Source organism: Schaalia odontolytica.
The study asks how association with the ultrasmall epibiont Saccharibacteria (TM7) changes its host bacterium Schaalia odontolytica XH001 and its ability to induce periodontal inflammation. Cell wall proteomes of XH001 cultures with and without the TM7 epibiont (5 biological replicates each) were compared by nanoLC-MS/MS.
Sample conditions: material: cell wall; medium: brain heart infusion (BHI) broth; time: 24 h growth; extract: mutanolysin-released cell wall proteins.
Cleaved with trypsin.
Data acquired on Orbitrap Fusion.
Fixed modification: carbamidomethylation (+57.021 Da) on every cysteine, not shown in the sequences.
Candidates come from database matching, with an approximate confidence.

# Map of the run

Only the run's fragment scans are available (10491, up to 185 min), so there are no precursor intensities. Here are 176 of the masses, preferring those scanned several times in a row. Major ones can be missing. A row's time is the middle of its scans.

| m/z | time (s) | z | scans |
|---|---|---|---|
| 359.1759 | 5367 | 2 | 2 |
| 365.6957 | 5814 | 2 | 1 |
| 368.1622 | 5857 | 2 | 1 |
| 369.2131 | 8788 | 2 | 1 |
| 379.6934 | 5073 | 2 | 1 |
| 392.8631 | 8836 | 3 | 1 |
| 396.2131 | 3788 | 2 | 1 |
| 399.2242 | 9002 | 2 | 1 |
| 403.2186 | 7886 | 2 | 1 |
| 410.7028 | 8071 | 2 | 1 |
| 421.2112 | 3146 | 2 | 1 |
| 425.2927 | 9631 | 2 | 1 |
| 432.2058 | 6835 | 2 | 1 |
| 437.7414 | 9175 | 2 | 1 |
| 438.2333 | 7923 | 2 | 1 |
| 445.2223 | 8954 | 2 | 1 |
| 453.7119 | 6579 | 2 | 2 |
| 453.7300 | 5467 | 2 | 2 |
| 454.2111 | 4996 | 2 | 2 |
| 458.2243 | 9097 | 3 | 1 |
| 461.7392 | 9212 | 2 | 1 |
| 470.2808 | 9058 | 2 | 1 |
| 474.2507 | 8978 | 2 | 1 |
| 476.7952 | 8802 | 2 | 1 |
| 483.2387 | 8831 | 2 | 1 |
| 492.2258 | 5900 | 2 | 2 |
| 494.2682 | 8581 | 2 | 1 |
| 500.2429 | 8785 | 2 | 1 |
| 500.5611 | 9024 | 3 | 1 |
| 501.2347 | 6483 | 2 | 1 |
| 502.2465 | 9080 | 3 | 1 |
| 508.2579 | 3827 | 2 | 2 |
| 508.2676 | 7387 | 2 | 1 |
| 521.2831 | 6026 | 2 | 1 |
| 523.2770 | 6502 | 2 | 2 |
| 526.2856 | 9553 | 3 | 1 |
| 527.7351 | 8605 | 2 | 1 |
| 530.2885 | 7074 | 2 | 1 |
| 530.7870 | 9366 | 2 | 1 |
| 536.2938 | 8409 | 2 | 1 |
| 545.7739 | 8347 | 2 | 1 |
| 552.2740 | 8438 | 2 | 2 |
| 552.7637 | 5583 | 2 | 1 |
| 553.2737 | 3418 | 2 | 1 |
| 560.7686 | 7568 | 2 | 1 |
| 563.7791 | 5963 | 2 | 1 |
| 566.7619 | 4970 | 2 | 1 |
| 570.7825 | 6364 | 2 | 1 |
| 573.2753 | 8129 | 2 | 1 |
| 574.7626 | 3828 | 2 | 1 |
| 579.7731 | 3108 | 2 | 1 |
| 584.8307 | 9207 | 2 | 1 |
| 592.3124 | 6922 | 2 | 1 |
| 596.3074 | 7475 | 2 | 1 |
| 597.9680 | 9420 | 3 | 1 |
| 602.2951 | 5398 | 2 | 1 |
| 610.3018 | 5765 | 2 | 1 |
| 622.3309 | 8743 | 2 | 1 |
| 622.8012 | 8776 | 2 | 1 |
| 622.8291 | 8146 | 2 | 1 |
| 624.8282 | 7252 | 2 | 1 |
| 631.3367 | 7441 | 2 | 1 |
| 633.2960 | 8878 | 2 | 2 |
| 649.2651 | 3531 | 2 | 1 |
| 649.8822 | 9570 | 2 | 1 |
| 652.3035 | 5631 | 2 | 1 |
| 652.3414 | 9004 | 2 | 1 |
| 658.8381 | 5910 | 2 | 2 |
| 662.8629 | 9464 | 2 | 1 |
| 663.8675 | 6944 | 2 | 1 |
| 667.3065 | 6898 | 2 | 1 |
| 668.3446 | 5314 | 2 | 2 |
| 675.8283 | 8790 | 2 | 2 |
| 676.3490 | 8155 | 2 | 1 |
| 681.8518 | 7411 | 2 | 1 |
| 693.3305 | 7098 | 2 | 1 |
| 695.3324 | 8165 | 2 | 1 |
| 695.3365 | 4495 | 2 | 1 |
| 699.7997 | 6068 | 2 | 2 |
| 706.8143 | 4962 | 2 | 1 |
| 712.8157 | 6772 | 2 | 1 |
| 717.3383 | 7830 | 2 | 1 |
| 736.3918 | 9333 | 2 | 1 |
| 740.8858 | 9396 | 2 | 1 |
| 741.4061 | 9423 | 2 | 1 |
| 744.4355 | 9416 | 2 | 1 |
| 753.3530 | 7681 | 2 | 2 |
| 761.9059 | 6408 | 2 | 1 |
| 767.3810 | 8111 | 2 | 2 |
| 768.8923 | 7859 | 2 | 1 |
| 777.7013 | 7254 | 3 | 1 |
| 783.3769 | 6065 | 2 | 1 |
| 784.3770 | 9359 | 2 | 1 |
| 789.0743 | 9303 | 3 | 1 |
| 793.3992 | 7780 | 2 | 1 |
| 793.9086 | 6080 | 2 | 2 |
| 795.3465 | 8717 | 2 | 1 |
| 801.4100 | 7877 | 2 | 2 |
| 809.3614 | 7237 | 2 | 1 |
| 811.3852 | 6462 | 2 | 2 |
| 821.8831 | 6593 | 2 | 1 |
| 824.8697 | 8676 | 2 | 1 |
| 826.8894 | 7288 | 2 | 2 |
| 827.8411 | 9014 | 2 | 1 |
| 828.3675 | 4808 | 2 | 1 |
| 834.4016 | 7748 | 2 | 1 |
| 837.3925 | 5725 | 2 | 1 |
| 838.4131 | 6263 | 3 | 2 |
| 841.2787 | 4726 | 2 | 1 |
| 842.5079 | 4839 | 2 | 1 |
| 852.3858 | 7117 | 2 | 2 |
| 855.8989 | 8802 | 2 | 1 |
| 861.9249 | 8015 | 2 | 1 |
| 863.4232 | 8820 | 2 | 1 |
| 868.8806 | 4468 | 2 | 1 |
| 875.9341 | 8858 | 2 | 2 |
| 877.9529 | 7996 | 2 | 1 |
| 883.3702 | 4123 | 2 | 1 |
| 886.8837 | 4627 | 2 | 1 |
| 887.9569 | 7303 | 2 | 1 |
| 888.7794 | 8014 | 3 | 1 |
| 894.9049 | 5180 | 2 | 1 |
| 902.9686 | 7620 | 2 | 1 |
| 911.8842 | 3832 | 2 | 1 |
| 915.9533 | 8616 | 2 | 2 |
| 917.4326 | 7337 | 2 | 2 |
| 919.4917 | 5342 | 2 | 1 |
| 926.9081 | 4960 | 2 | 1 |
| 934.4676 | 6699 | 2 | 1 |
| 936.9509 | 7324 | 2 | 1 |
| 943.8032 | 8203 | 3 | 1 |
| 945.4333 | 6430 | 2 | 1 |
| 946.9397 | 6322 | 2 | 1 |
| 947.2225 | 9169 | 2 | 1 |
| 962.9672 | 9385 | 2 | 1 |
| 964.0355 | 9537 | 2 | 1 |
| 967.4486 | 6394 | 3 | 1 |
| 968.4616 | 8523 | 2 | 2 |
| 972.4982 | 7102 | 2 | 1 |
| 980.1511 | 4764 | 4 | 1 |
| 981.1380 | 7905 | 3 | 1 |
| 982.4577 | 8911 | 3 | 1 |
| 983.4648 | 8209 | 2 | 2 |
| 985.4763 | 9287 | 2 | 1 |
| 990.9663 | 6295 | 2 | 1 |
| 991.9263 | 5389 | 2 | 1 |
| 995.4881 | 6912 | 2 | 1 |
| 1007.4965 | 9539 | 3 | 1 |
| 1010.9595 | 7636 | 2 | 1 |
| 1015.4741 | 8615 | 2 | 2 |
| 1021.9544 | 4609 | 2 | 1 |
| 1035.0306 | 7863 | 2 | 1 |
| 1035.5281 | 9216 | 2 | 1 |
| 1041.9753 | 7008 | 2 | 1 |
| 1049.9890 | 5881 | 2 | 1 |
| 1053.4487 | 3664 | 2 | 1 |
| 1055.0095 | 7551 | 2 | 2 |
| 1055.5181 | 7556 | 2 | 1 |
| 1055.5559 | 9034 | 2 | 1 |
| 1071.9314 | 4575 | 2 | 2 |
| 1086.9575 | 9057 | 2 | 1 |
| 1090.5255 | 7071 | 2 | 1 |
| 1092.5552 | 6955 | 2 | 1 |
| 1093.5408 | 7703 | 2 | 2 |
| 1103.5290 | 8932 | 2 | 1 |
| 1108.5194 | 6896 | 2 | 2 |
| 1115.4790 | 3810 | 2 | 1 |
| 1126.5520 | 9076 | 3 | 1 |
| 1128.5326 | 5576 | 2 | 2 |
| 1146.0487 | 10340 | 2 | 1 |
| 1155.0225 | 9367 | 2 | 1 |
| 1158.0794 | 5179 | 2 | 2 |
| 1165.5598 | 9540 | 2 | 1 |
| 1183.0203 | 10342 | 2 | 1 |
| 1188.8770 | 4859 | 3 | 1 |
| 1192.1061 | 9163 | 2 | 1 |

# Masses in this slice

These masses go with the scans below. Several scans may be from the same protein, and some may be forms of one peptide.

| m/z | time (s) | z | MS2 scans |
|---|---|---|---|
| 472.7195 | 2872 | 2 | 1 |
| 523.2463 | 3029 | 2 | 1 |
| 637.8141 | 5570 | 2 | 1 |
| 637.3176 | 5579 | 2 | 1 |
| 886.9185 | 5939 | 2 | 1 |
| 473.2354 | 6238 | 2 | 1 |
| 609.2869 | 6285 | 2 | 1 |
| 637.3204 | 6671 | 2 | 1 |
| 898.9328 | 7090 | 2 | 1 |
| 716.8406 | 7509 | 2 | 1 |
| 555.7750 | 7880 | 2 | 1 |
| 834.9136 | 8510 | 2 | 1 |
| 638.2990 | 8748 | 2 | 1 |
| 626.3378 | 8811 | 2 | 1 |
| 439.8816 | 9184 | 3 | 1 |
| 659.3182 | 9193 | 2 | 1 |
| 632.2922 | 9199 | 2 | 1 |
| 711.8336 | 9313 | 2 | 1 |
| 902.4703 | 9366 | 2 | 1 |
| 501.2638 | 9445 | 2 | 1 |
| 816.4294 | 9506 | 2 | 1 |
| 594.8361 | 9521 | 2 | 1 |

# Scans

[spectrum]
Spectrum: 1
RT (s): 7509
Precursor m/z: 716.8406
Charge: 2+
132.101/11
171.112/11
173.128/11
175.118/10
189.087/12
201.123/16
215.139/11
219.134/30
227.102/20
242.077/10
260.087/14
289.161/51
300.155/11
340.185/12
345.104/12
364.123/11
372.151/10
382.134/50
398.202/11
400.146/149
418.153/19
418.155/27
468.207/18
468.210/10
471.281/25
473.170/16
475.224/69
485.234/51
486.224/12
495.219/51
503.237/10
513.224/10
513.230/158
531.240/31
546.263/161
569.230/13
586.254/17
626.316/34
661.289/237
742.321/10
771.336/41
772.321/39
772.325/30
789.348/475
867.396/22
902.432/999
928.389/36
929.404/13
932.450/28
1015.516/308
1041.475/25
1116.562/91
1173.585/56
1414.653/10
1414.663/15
Peptide candidates: {"DGSGTIIQDAGEGGR": "very high, 99%"}
Protein: Electron transfer flavoprotein subunit beta (APY09_06725, A0A0V8RST6)
Peak assignments: y1 175.12; internal-TI 215.14; b3-H2O 242.08; b3 260.09; y3 289.16; internal-QDAG 372.15; b5-H2O 400.15; b5 418.16; y5 475.22; b6-H2O 513.23; b6 531.24; y6 546.26; b7-H2O 626.32; y7 661.29; y8-H2O 771.34; y8-NH3 772.32; y8 789.35; y9 902.43; y10 1015.52; y11 1116.56; y12 1173.59

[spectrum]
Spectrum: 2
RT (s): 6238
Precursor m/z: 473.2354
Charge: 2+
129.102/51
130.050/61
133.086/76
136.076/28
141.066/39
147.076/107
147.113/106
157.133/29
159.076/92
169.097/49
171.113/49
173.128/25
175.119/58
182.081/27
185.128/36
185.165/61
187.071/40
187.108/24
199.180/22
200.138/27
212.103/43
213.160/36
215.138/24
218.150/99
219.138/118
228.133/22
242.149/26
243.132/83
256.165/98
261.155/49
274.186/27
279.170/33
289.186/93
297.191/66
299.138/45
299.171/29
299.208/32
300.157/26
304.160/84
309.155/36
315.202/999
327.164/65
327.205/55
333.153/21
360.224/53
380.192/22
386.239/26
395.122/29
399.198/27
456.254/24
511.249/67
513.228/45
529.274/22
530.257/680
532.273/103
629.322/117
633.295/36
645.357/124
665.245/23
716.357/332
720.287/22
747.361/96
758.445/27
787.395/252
Peptide candidates: {"GTASVPEER": "very high, 99%"}
Protein: S-adenosylmethionine synthase (metK, A0A0V8RR22)
Peak assignments: b2-H2O 141.07; b2 159.08; y1 175.12; b3-H2O 212.10; b4-H2O 299.14; y2 304.16; y4-NH3 513.23; y4 530.26; y5 629.32; y6 716.36; y7 787.40

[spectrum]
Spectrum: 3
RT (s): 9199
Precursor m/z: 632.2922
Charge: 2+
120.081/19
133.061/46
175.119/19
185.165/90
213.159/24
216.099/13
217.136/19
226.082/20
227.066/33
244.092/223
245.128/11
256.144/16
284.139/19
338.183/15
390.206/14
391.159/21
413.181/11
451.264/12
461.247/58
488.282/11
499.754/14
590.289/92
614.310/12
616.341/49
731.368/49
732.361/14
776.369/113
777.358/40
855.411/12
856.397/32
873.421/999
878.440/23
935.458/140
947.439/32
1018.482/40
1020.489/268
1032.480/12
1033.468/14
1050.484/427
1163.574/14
Peptide candidates: {"DQFPWEATNR": "very high, 99%"}
Protein: S-adenosylmethionine synthase (metK, A0A0V8RR22)
Peak assignments: Imm-F 120.08; y1 175.12; a2 216.10; internal-FP-CO 217.14; b2-H2O 226.08; b2-NH3 227.07; b2 244.09; internal-FP 245.13; internal-PW-CO 256.14; internal-PW 284.14; y3 390.21; b3 391.16; internal-PWE 413.18; y4 461.25; y5 590.29; y6 776.37; y7-H2O 855.41; y7-NH3 856.40; y7 873.42; y8 1020.49

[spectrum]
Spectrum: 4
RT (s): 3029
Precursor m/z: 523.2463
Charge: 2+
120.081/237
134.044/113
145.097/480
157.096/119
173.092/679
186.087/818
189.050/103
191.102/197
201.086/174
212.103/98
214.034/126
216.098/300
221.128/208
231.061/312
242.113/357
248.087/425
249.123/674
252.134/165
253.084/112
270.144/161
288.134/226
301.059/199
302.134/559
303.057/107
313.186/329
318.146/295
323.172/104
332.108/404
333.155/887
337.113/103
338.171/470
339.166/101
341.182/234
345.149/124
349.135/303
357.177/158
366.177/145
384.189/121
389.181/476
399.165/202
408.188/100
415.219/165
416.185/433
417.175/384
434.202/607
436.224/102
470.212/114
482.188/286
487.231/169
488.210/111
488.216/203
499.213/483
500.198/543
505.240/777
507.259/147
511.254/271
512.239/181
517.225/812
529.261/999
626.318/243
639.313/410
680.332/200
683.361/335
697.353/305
Peptide candidates: {"TAELNPATND": "very high, 99%"}
Protein: ABC transporter substrate-binding protein (CYJ22_01045, A0A2I1I305)
Peak assignments: y1 134.04; a2 145.10; b2 173.09; y2-NH3 231.06; y2 248.09; internal-PAT-H2O 252.13; internal-PAT 270.14; b3 302.13; y3-NH3 332.11; internal-ELN-H2O 339.17; y3 349.14; internal-ELN 357.18; internal-NPAT 384.19; b4 415.22; y5-H2O 499.21; y5-NH3 500.20; b5-H2O 511.25; b5-NH3 512.24; y5 517.23; b5 529.26; b6 626.32; b7 697.35

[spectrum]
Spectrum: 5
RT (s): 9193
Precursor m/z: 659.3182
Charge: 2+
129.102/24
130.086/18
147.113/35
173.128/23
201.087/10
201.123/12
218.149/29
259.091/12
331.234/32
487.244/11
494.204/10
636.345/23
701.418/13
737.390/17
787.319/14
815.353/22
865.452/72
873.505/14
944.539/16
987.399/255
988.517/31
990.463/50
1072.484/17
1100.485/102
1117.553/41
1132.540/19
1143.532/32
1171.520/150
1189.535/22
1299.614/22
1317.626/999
Peptide candidates: {"AEEAREEGDLAK": "very high, 99%"}
Protein: 50S ribosomal protein L17 (APY09_00895, A0A0V8RY15)
Peak assignments: y1-H2O 129.10; y1-NH3 130.09; y1 147.11; b2 201.09; y2-NH3 201.12; y2 218.15; y3 331.23; b9^2 494.20; b7 815.35; b9 987.40; a10 1072.48; b10 1100.49; y10 1117.55; a11 1143.53; b11 1171.52; parent 1317.63

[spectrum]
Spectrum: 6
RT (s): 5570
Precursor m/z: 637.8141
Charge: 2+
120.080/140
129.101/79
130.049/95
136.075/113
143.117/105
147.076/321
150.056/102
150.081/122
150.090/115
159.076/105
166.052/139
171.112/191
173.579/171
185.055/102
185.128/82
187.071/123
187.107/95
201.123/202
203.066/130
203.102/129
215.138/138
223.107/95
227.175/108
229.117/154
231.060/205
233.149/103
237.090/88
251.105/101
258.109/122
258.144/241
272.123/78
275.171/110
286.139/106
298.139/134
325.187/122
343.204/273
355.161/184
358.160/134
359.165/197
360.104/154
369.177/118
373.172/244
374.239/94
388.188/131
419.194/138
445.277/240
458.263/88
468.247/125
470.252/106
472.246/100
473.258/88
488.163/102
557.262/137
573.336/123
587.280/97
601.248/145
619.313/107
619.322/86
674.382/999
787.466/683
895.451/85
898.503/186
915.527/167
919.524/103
Peptide candidates: {"N(deam)DEQLTQAVQK": "very high, 99%"}
Protein: ABC transporter substrate-binding protein (CYJ22_01045, A0A2I1I305)
Peak assignments: y1-H2O 129.10; a2 203.07; b2 231.06; y2-NH3 258.14; y2 275.17; b3 360.10; y3 374.24; y4 445.28; y8^2 458.26; b4 488.16; y5 573.34; b5 601.25; y6 674.38; y7 787.47; y8-NH3 898.50; y8 915.53

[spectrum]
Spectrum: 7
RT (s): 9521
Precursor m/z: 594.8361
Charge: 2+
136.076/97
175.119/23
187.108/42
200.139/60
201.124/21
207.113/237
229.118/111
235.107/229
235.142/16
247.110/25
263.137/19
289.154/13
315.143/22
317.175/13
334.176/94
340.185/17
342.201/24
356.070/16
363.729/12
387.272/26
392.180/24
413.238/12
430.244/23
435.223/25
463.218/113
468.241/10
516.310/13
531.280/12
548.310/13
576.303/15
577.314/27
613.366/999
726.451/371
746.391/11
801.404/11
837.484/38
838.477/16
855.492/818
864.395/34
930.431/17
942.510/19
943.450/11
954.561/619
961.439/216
Peptide candidates: {"AYVEIPEIVR": "very high, 99%"}
Protein: S-adenosylmethionine synthase (metK, A0A0V8RR22)
Peak assignments: Imm-Y 136.08; y1 175.12; internal-VE-CO 201.12; a2 207.11; internal-VE 229.12; b2 235.11; internal-YV-CO 235.14; internal-YV 263.14; b3 334.18; internal-EIP 340.19; internal-VEI 342.20; y6^2 363.73; y3 387.27; internal-YVE 392.18; a4 435.22; b4 463.22; y4 516.31; a5 548.31; b5 576.30; y5 613.37; y6 726.45; y7-H2O 837.48; y7 855.49; y8 954.56

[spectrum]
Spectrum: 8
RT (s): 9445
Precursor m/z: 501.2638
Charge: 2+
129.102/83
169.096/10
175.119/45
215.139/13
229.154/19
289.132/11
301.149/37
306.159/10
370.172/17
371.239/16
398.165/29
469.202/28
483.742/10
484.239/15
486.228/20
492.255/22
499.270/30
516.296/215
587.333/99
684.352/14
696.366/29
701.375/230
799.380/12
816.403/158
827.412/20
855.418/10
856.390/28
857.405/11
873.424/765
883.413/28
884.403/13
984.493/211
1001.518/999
Peptide candidates: {"KGDNAPLMR": "very high, 99%"}
Protein: 50S ribosomal protein L17 (APY09_00895, A0A0V8RY15)
Peak assignments: b2-NH3 169.10; y1 175.12; y2-NH3 289.13; b3 301.15; y2 306.16; b4-NH3 398.17; b5-NH3 469.20; b5 486.23; parent-H2O^2 492.26; y4-NH3 499.27; y4 516.30; y5 587.33; y6-NH3 684.35; b7 696.37; y6 701.38; y7-NH3 799.38; y7 816.40; b8 827.41; y8-H2O 855.42; y8-NH3 856.39; y8 873.42; parent 1001.52

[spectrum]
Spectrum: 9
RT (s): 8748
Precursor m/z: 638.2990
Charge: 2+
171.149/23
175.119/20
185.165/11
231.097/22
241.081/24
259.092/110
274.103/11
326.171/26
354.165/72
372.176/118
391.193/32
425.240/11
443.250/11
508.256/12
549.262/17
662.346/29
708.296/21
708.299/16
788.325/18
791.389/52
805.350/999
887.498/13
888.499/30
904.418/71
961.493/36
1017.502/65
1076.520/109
Peptide candidates: {"EELVPAMDSER": "very high, 99%"}
Protein: 50S ribosomal protein L17 (APY09_00895, A0A0V8RY15)
Peak assignments: y1 175.12; a2 231.10; b2-H2O 241.08; b2 259.09; b3-H2O 354.17; b3 372.18; y3 391.19; y6 708.30; y7-NH3 788.33; y7 805.35; y8 904.42; y9 1017.50

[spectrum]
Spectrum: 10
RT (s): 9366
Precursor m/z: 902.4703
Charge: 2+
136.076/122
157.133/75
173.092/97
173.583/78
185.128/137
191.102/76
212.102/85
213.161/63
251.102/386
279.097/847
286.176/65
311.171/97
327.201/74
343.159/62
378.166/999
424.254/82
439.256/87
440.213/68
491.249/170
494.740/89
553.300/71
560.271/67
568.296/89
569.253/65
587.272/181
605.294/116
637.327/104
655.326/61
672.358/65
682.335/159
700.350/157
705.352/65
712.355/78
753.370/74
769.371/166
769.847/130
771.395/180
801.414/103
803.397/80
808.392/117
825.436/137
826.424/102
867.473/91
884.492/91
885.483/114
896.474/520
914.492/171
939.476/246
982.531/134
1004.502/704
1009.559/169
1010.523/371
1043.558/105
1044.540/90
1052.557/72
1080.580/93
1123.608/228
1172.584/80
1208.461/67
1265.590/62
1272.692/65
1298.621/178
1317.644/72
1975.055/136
Peptide candidates: {"DYVINPVIEESGLALAT": "very high, 99%"}
Protein: S-adenosylmethionine synthase (metK, A0A0V8RR22)
Peak assignments: Imm-Y 136.08; internal-LA-CO 157.13; y2-H2O 173.09; internal-LA 185.13; y2 191.10; internal-NP 212.10; internal-VI 213.16; a2 251.10; b2 279.10; y3-H2O 286.18; internal-NPV 311.17; internal-VIN 327.20; b3 378.17; internal-VINP 424.25; internal-PVIE 439.26; b4 491.25; internal-PVIEE 568.30; b5 605.29; internal-PVIEES 655.33; b7 801.41; b8 914.49; b10 1172.58; b12-H2O 1298.62

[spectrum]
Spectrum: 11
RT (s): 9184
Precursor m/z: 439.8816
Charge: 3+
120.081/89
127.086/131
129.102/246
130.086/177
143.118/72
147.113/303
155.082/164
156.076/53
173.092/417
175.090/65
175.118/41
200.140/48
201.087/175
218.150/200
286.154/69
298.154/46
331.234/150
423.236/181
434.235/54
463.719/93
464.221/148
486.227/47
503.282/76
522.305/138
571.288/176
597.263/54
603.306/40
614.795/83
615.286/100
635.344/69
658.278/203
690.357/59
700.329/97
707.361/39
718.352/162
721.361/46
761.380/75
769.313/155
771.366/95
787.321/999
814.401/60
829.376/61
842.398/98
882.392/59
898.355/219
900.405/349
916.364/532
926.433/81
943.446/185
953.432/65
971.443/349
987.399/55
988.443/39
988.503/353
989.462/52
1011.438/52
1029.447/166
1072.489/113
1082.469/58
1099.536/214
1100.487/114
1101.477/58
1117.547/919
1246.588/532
The same neutral mass as scan 5, at another charge and at about the same time. Shared peaks include scan 5's b2, b9, b10, y1, y2, y3 and y10.
Peptide candidates: {"AEEAREEGDLAK": "very high, 99%"}
Protein: 50S ribosomal protein L17 (APY09_00895, A0A0V8RY15)
Peak assignments: y1-H2O 129.10; y1-NH3 130.09; y1 147.11; a2 173.09; y2-H2O 200.14; b2 201.09; y2 218.15; y3 331.23; internal-EEAR 486.23; y5 503.28; y11-H2O^2 614.80; b9 987.40; y9 988.50; a10 1072.49; b10-H2O 1082.47; y10-H2O 1099.54; b10 1100.49; y10 1117.55; y11 1246.59

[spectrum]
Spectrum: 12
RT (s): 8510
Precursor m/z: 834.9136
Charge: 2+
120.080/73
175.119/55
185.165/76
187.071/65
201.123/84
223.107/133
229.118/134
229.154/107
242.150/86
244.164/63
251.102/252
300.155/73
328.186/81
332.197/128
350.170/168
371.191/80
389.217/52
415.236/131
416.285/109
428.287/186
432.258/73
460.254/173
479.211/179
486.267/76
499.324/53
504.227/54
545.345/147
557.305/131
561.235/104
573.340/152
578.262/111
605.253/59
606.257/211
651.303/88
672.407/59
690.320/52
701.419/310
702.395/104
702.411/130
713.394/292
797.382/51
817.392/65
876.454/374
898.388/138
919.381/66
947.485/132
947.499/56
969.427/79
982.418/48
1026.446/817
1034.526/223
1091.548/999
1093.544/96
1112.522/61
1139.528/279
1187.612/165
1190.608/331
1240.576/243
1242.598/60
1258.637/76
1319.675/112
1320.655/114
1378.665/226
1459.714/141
Peptide candidates: {"SYVEVGSAYGVAAGNPK": "very high, 99%"}
Protein: ABC transporter substrate-binding protein (CYJ22_01045, A0A2I1I305)
Peak assignments: a2 223.11; internal-VAA 242.15; y2 244.16; b2 251.10; internal-VEV 328.19; b3 350.17; y4 415.24; b4 479.21; y5 486.27; y6 557.31; y8 713.39; y9 876.45; y10 947.50; y11 1034.53; y12 1091.55; b11 1112.52; y13 1190.61; y14 1319.68

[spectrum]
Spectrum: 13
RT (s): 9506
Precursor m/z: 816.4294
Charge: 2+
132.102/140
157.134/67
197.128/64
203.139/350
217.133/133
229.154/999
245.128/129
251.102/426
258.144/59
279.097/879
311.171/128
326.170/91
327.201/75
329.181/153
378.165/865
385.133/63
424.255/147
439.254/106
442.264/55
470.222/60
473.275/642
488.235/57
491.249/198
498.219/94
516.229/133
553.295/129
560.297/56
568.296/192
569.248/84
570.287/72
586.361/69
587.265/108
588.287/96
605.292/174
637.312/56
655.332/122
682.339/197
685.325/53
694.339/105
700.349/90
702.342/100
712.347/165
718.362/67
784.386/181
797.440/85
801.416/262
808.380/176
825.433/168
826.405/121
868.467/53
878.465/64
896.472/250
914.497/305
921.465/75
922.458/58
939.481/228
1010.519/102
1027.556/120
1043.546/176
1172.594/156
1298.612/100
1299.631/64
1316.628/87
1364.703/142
Compared with scan 10, this peptide measures about 172.08 Da lighter. Recurring here: scan 10's b2, b3, b4, b5, b7, b8 and b10.
Peptide candidates: {"DYVINPVIEESGLAL": "very high, 99%"}
Protein: S-adenosylmethionine synthase (metK, A0A0V8RR22)
Peak assignments: y1 132.10; internal-PV 197.13; y2 203.14; a2 251.10; internal-SGL 258.14; b2 279.10; internal-NPV 311.17; internal-VIN 327.20; internal-SGLA 329.18; b3 378.17; internal-VINP 424.26; internal-PVIE 439.25; y5-H2O 442.26; b4 491.25; internal-PVIEE 568.30; b5 605.29; internal-PVIEES 655.33; b6-NH3 685.33; y7-H2O 700.35; b6 702.34; y7 718.36; b7-NH3 784.39; b7 801.42; b8 914.50; y10 1027.56; b9 1043.55; b10 1172.59; b12-H2O 1298.61; b12 1316.63

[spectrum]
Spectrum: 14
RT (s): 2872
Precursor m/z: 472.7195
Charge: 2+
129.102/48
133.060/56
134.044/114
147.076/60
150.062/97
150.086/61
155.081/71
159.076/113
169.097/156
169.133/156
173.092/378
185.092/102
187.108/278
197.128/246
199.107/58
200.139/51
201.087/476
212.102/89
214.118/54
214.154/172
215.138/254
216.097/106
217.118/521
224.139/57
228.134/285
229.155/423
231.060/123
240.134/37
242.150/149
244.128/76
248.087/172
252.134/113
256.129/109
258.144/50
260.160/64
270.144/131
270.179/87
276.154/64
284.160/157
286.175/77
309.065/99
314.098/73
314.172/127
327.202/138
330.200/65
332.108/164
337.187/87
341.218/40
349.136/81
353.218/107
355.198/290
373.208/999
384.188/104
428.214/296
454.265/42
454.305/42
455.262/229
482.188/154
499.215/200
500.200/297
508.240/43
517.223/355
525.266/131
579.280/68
Against scan 4, the neutral mass is about 101.05 Da lighter. Recurring here: scan 4's y1, y2, y3 and y5. Shifted by that mass: scan 4's b3 to 201.09 (b2 here), b4 to 314.17 (b3 here), b5 to 428.21 (b4 here), b6 to 525.27 (b5 here).
Peptide candidates: {"AELNPATND": "very high, 99%"}
Protein: ABC transporter substrate-binding protein (CYJ22_01045, A0A2I1I305)
Peak assignments: y1 134.04; a2 173.09; b2 201.09; y2-NH3 231.06; y2 248.09; internal-PAT-H2O 252.13; internal-PAT 270.14; a3 286.18; b3 314.17; y3-NH3 332.11; y3 349.14; internal-NPAT 384.19; b4 428.21; y5-H2O 499.22; y5-NH3 500.20; b5-NH3 508.24; y5 517.22; b5 525.27; b6-NH3 579.28

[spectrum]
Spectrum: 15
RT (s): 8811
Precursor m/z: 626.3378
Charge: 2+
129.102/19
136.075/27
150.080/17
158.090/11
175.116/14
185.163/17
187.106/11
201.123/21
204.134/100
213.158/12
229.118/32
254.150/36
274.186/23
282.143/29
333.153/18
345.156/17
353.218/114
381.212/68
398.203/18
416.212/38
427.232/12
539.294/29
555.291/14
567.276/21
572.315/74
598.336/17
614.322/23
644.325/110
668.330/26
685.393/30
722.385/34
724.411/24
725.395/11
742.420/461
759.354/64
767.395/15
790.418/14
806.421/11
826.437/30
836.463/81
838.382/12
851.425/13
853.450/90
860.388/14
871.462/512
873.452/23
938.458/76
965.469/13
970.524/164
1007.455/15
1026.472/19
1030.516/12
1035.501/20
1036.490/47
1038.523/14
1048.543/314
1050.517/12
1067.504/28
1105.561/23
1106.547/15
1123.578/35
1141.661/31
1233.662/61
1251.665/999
Peptide candidates: {"(pyro)-QGIVEGLRPDGK": "very high, 99%"}
Protein: S-adenosylmethionine synthase (metK, A0A0V8RR22)
Peak assignments: y1-H2O 129.10; internal-IV-CO 185.16; y2-NH3 187.11; internal-VE-CO 201.12; y2 204.13; internal-IV 213.16; internal-VE 229.12; a3 254.15; b3 282.14; a4 353.22; b4 381.21; y4-H2O 398.20; y4 416.21; y8-H2O^2 427.23; y5-NH3 555.29; b6 567.28; y5 572.32; y6 685.39; y7-H2O 724.41; y7-NH3 725.40; y7 742.42; b8 836.46; y8-H2O 853.45; y8 871.46; y9 970.52; b10 1048.54; b11 1105.56; parent 1251.67

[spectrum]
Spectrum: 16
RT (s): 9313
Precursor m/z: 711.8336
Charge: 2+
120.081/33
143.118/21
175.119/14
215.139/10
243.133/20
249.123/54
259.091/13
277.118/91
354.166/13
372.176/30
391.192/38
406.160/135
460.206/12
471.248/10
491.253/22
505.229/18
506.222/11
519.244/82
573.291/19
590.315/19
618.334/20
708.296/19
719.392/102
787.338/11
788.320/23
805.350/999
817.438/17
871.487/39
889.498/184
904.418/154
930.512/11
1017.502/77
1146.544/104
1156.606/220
Relative to scan 9, this peptide measures about 147.07 Da heavier. The peaks in common include that scan's y1, y3, y6, y7, y8 and y9. Shifted by that mass: scan 9's b2 to 406.16 (b3 here), b3 to 519.24 (b4 here).
Peptide candidates: {"FEELVPAMDSER": "very high, 99%"}
Protein: 50S ribosomal protein L17 (APY09_00895, A0A0V8RY15)
Peak assignments: Imm-F 120.08; y1 175.12; internal-EL-CO 215.14; internal-EL 243.13; a2 249.12; internal-EE 259.09; b2 277.12; internal-EEL-H2O 354.17; internal-EEL 372.18; y3 391.19; b3 406.16; internal-EELV 471.25; a4 491.25; y4 506.22; b4 519.24; y6 708.30; y7-H2O 787.34; y7-NH3 788.32; y7 805.35; y8 904.42; y9 1017.50; y10 1146.54

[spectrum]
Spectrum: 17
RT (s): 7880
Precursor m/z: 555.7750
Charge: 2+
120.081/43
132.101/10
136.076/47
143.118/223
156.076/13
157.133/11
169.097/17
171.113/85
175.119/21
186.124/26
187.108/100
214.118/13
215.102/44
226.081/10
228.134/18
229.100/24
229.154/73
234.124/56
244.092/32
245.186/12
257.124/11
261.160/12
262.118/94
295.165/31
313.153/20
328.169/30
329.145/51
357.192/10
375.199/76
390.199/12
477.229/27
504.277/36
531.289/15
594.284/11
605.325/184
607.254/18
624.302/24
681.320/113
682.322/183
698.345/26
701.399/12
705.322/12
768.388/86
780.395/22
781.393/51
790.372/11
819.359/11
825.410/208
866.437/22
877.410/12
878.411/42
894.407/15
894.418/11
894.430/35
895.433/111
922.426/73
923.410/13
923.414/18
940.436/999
Peptide candidates: {"AVDGYTETVR": "very high, 99%"}
Protein: Electron transfer flavoprotein subunit beta (APY09_06725, A0A0V8RST6)
Peak assignments: Imm-Y 136.08; a2 143.12; b2 171.11; y1 175.12; internal-VD-CO 187.11; internal-VD 215.10; y4 504.28; y5 605.33; y6 768.39; b8-H2O 819.36; y7 825.41; y8-H2O 922.43; y8-NH3 923.41; y8 940.44

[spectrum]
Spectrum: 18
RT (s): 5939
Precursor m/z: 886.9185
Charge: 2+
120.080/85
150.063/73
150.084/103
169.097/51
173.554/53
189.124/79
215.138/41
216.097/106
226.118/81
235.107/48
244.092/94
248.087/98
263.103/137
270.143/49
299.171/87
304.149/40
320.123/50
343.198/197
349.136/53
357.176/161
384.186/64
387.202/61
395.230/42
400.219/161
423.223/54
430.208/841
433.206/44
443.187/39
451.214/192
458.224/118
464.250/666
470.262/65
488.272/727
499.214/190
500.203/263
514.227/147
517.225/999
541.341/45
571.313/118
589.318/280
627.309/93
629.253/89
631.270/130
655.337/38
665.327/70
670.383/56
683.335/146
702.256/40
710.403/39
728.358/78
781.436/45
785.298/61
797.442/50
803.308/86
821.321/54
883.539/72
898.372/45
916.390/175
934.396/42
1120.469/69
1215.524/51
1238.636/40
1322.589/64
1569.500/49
Against scan 4, this peptide measures about 727.34 Da heavier. Recurring here: scan 4's y2, y3 and y5.
Peptide candidates: {"GAENAALTTAELNPATND": "high, 90%"}
Protein: ABC transporter substrate-binding protein (CYJ22_01045, A0A2I1I305)
Peak assignments: y2 248.09; internal-PAT 270.14; y3 349.14; internal-ELN 357.18; internal-NPAT 384.19; b5 443.19; y5-H2O 499.21; y5-NH3 500.20; b6 514.23; y5 517.23; b7 627.31; y6 631.27; b8 728.36

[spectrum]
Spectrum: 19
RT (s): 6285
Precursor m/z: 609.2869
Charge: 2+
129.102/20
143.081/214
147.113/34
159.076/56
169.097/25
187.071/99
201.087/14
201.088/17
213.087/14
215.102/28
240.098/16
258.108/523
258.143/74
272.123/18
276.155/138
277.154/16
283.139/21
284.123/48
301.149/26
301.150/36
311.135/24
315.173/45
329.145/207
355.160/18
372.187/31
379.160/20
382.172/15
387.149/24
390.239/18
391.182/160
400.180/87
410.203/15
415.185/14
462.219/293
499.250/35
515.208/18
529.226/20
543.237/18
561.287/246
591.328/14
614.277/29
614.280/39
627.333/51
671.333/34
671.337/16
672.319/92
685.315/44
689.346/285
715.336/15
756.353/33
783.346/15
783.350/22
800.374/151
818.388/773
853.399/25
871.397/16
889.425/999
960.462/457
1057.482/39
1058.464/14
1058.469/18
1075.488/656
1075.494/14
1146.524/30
Peptide candidates: {"AADAAEQVADEK": "very high, 99%"}
Protein: 50S ribosomal protein L17 (APY09_00895, A0A0V8RY15)
Peak assignments: y1-H2O 129.10; b2 143.08; y1 147.11; internal-AD-CO 159.08; internal-AD 187.07; internal-AE 201.09; b3-H2O 240.10; b3 258.11; y2-H2O 258.14; internal-AAE 272.12; y2 276.16; a4 301.15; b4-H2O 311.14; b4 329.15; a5 372.19; b5-H2O 382.17; internal-DAAE 387.15; y3 391.18; b5 400.18; y4 462.22; b6 529.23; y5 561.29; y6-H2O 671.34; y6-NH3 672.32; y6 689.35; b8 756.35; y7-H2O 800.37; y7 818.39; y8 889.43; y9 960.46; y10-H2O 1057.48; y10-NH3 1058.46; y10 1075.49; y11 1146.52

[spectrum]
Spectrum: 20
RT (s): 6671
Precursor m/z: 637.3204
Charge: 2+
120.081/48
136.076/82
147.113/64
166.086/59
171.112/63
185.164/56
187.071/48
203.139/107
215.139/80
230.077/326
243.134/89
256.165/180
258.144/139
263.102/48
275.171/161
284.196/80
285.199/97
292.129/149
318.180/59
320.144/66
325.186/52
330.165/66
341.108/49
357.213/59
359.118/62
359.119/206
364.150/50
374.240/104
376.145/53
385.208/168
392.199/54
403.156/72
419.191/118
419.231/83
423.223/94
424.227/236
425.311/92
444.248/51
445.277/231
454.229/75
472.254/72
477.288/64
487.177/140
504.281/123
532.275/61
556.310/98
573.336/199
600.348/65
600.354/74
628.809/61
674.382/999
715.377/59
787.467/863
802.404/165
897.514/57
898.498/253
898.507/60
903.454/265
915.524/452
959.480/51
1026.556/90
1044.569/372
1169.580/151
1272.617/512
Against scan 6, this peptide measures about 0.99 Da lighter. Recurring here: that scan's y2, y3, y4, y5, y6, y7 and y8. Shifted by that mass: that scan's b2 to 230.08, b3 to 359.12, b4 to 487.18.
Peptide candidates: {"NDEQLTQAVQK": "very high, 99%"}
Protein: ABC transporter substrate-binding protein (CYJ22_01045, A0A2I1I305)
Peak assignments: y1 147.11; internal-AV 171.11; internal-LT 215.14; b2 230.08; y2-NH3 258.14; y2 275.17; b3-H2O 341.11; y3-NH3 357.21; b3 359.12; y3 374.24; y4 445.28; b4 487.18; y5-NH3 556.31; y5 573.34; parent-NH3^2 628.81; y6 674.38; y7 787.47; y8-H2O 897.51; y8-NH3 898.50; y8 915.52; y9-H2O 1026.56; y9 1044.57

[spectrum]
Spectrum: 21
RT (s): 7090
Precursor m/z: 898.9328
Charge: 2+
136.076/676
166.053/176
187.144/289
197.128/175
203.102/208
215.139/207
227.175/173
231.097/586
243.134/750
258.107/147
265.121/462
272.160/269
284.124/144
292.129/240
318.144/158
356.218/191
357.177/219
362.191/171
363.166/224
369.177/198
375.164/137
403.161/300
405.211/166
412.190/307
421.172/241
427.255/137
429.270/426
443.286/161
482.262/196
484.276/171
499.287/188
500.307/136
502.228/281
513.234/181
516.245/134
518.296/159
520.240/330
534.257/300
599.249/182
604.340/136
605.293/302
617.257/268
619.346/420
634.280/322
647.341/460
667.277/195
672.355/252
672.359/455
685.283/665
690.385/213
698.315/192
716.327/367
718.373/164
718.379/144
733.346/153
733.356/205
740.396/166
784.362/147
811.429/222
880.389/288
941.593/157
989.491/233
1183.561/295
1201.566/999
Peptide candidates: {"TIGVQTGTAQEDYATEL": "moderate, 80%"}
Protein: ABC transporter substrate-binding protein (CYJ22_01045, A0A2I1I305), if the peptide is right
Peak assignments: Imm-Y 136.08; a2 187.14; b2-H2O 197.13; b2 215.14; y2-H2O 243.13; b3 272.16; y3 362.19; b5-NH3 482.26; b5 499.29; b8-H2O 740.40; b9-H2O 811.43; b12-H2O 1183.56; b12 1201.57

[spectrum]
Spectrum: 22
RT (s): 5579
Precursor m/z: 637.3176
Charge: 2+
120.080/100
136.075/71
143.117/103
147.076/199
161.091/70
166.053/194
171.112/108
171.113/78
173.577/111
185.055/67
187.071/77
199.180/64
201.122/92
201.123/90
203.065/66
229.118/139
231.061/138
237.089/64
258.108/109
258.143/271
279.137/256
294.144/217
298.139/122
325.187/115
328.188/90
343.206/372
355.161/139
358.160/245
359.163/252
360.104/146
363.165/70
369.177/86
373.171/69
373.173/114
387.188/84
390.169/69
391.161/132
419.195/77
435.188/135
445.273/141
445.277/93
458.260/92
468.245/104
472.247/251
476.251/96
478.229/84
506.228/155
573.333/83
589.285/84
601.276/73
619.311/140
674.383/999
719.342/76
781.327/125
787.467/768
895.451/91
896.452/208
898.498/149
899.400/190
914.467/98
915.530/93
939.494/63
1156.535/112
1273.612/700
Same precursor as scan 20, but 18 min earlier. Recurring here: that scan's y4, y5, y6, y7 and y8.
Peptide candidates: {"NDEQLTQAVQK": "high, 90%"}
Protein: ABC transporter substrate-binding protein (CYJ22_01045, A0A2I1I305)
Peak assignments: y2-NH3 258.14; y4 445.28; y8^2 458.26; y5 573.33; y6 674.38; y7 787.47; y8-NH3 898.50; y8 915.53

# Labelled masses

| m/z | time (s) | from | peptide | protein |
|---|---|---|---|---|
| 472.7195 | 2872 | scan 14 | AELNPATND | ABC transporter substrate-binding protein (A0A2I1I305) |
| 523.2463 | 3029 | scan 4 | TAELNPATND | ABC transporter substrate-binding protein (A0A2I1I305) |
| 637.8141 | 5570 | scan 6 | N(deam)DEQLTQAVQK | ABC transporter substrate-binding protein (A0A2I1I305) |
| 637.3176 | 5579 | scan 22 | NDEQLTQAVQK | ABC transporter substrate-binding protein (A0A2I1I305) |
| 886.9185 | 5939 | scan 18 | GAENAALTTAELNPATND | ABC transporter substrate-binding protein (A0A2I1I305) |
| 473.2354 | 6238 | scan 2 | GTASVPEER | metK |
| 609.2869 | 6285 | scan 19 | AADAAEQVADEK | 50S ribosomal protein L17 (A0A0V8RY15) |
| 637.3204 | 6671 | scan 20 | NDEQLTQAVQK | ABC transporter substrate-binding protein (A0A2I1I305) |
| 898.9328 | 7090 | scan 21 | TIGVQTGTAQEDYATEL (uncertain) | ABC transporter substrate-binding protein (A0A2I1I305), if the peptide is right |
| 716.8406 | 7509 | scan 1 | DGSGTIIQDAGEGGR | Electron transfer flavoprotein subunit beta (A0A0V8RST6) |
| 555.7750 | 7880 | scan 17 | AVDGYTETVR | Electron transfer flavoprotein subunit beta (A0A0V8RST6) |
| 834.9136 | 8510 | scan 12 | SYVEVGSAYGVAAGNPK | ABC transporter substrate-binding protein (A0A2I1I305) |
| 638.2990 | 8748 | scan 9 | EELVPAMDSER | 50S ribosomal protein L17 (A0A0V8RY15) |
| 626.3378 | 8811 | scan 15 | (pyro)-QGIVEGLRPDGK | metK |
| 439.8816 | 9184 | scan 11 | AEEAREEGDLAK | 50S ribosomal protein L17 (A0A0V8RY15) |
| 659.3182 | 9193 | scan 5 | AEEAREEGDLAK | 50S ribosomal protein L17 (A0A0V8RY15) |
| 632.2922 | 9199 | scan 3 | DQFPWEATNR | metK |
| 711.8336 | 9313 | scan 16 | FEELVPAMDSER | 50S ribosomal protein L17 (A0A0V8RY15) |
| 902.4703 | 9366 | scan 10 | DYVINPVIEESGLALAT | metK |
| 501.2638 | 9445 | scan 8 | KGDNAPLMR | 50S ribosomal protein L17 (A0A0V8RY15) |
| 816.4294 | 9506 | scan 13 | DYVINPVIEESGLAL | metK |
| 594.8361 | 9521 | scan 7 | AYVEIPEIVR | metK |

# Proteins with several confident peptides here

- Scans 1 and 17: 2 peptides of Electron transfer flavoprotein subunit beta (APY09_06725, A0A0V8RST6). These scans cover residues 166-175 and 242-256 of its 267 residues.
- Scans 2, 3, 7, 10, 13 and 15: 6 peptides of S-adenosylmethionine synthase (metK, A0A0V8RR22). These scans cover residues 61-70, 165-176, 215-231, 330-338 and 377-386 of its 395 residues.
- Scans 4, 6, 12, 14, 18, 20 and 22: 5 peptides of ABC transporter substrate-binding protein (CYJ22_01045, A0A2I1I305). These scans cover residues 153-169, 268-278 and 297-314 of its 314 residues. Scan 21 may belong here too.
- Scans 5, 8, 9, 11, 16 and 19: 5 peptides of 50S ribosomal protein L17 (APY09_00895, A0A0V8RY15). These scans cover residues 80-91, 105-113, 153-164 and 178-189 of its 189 residues.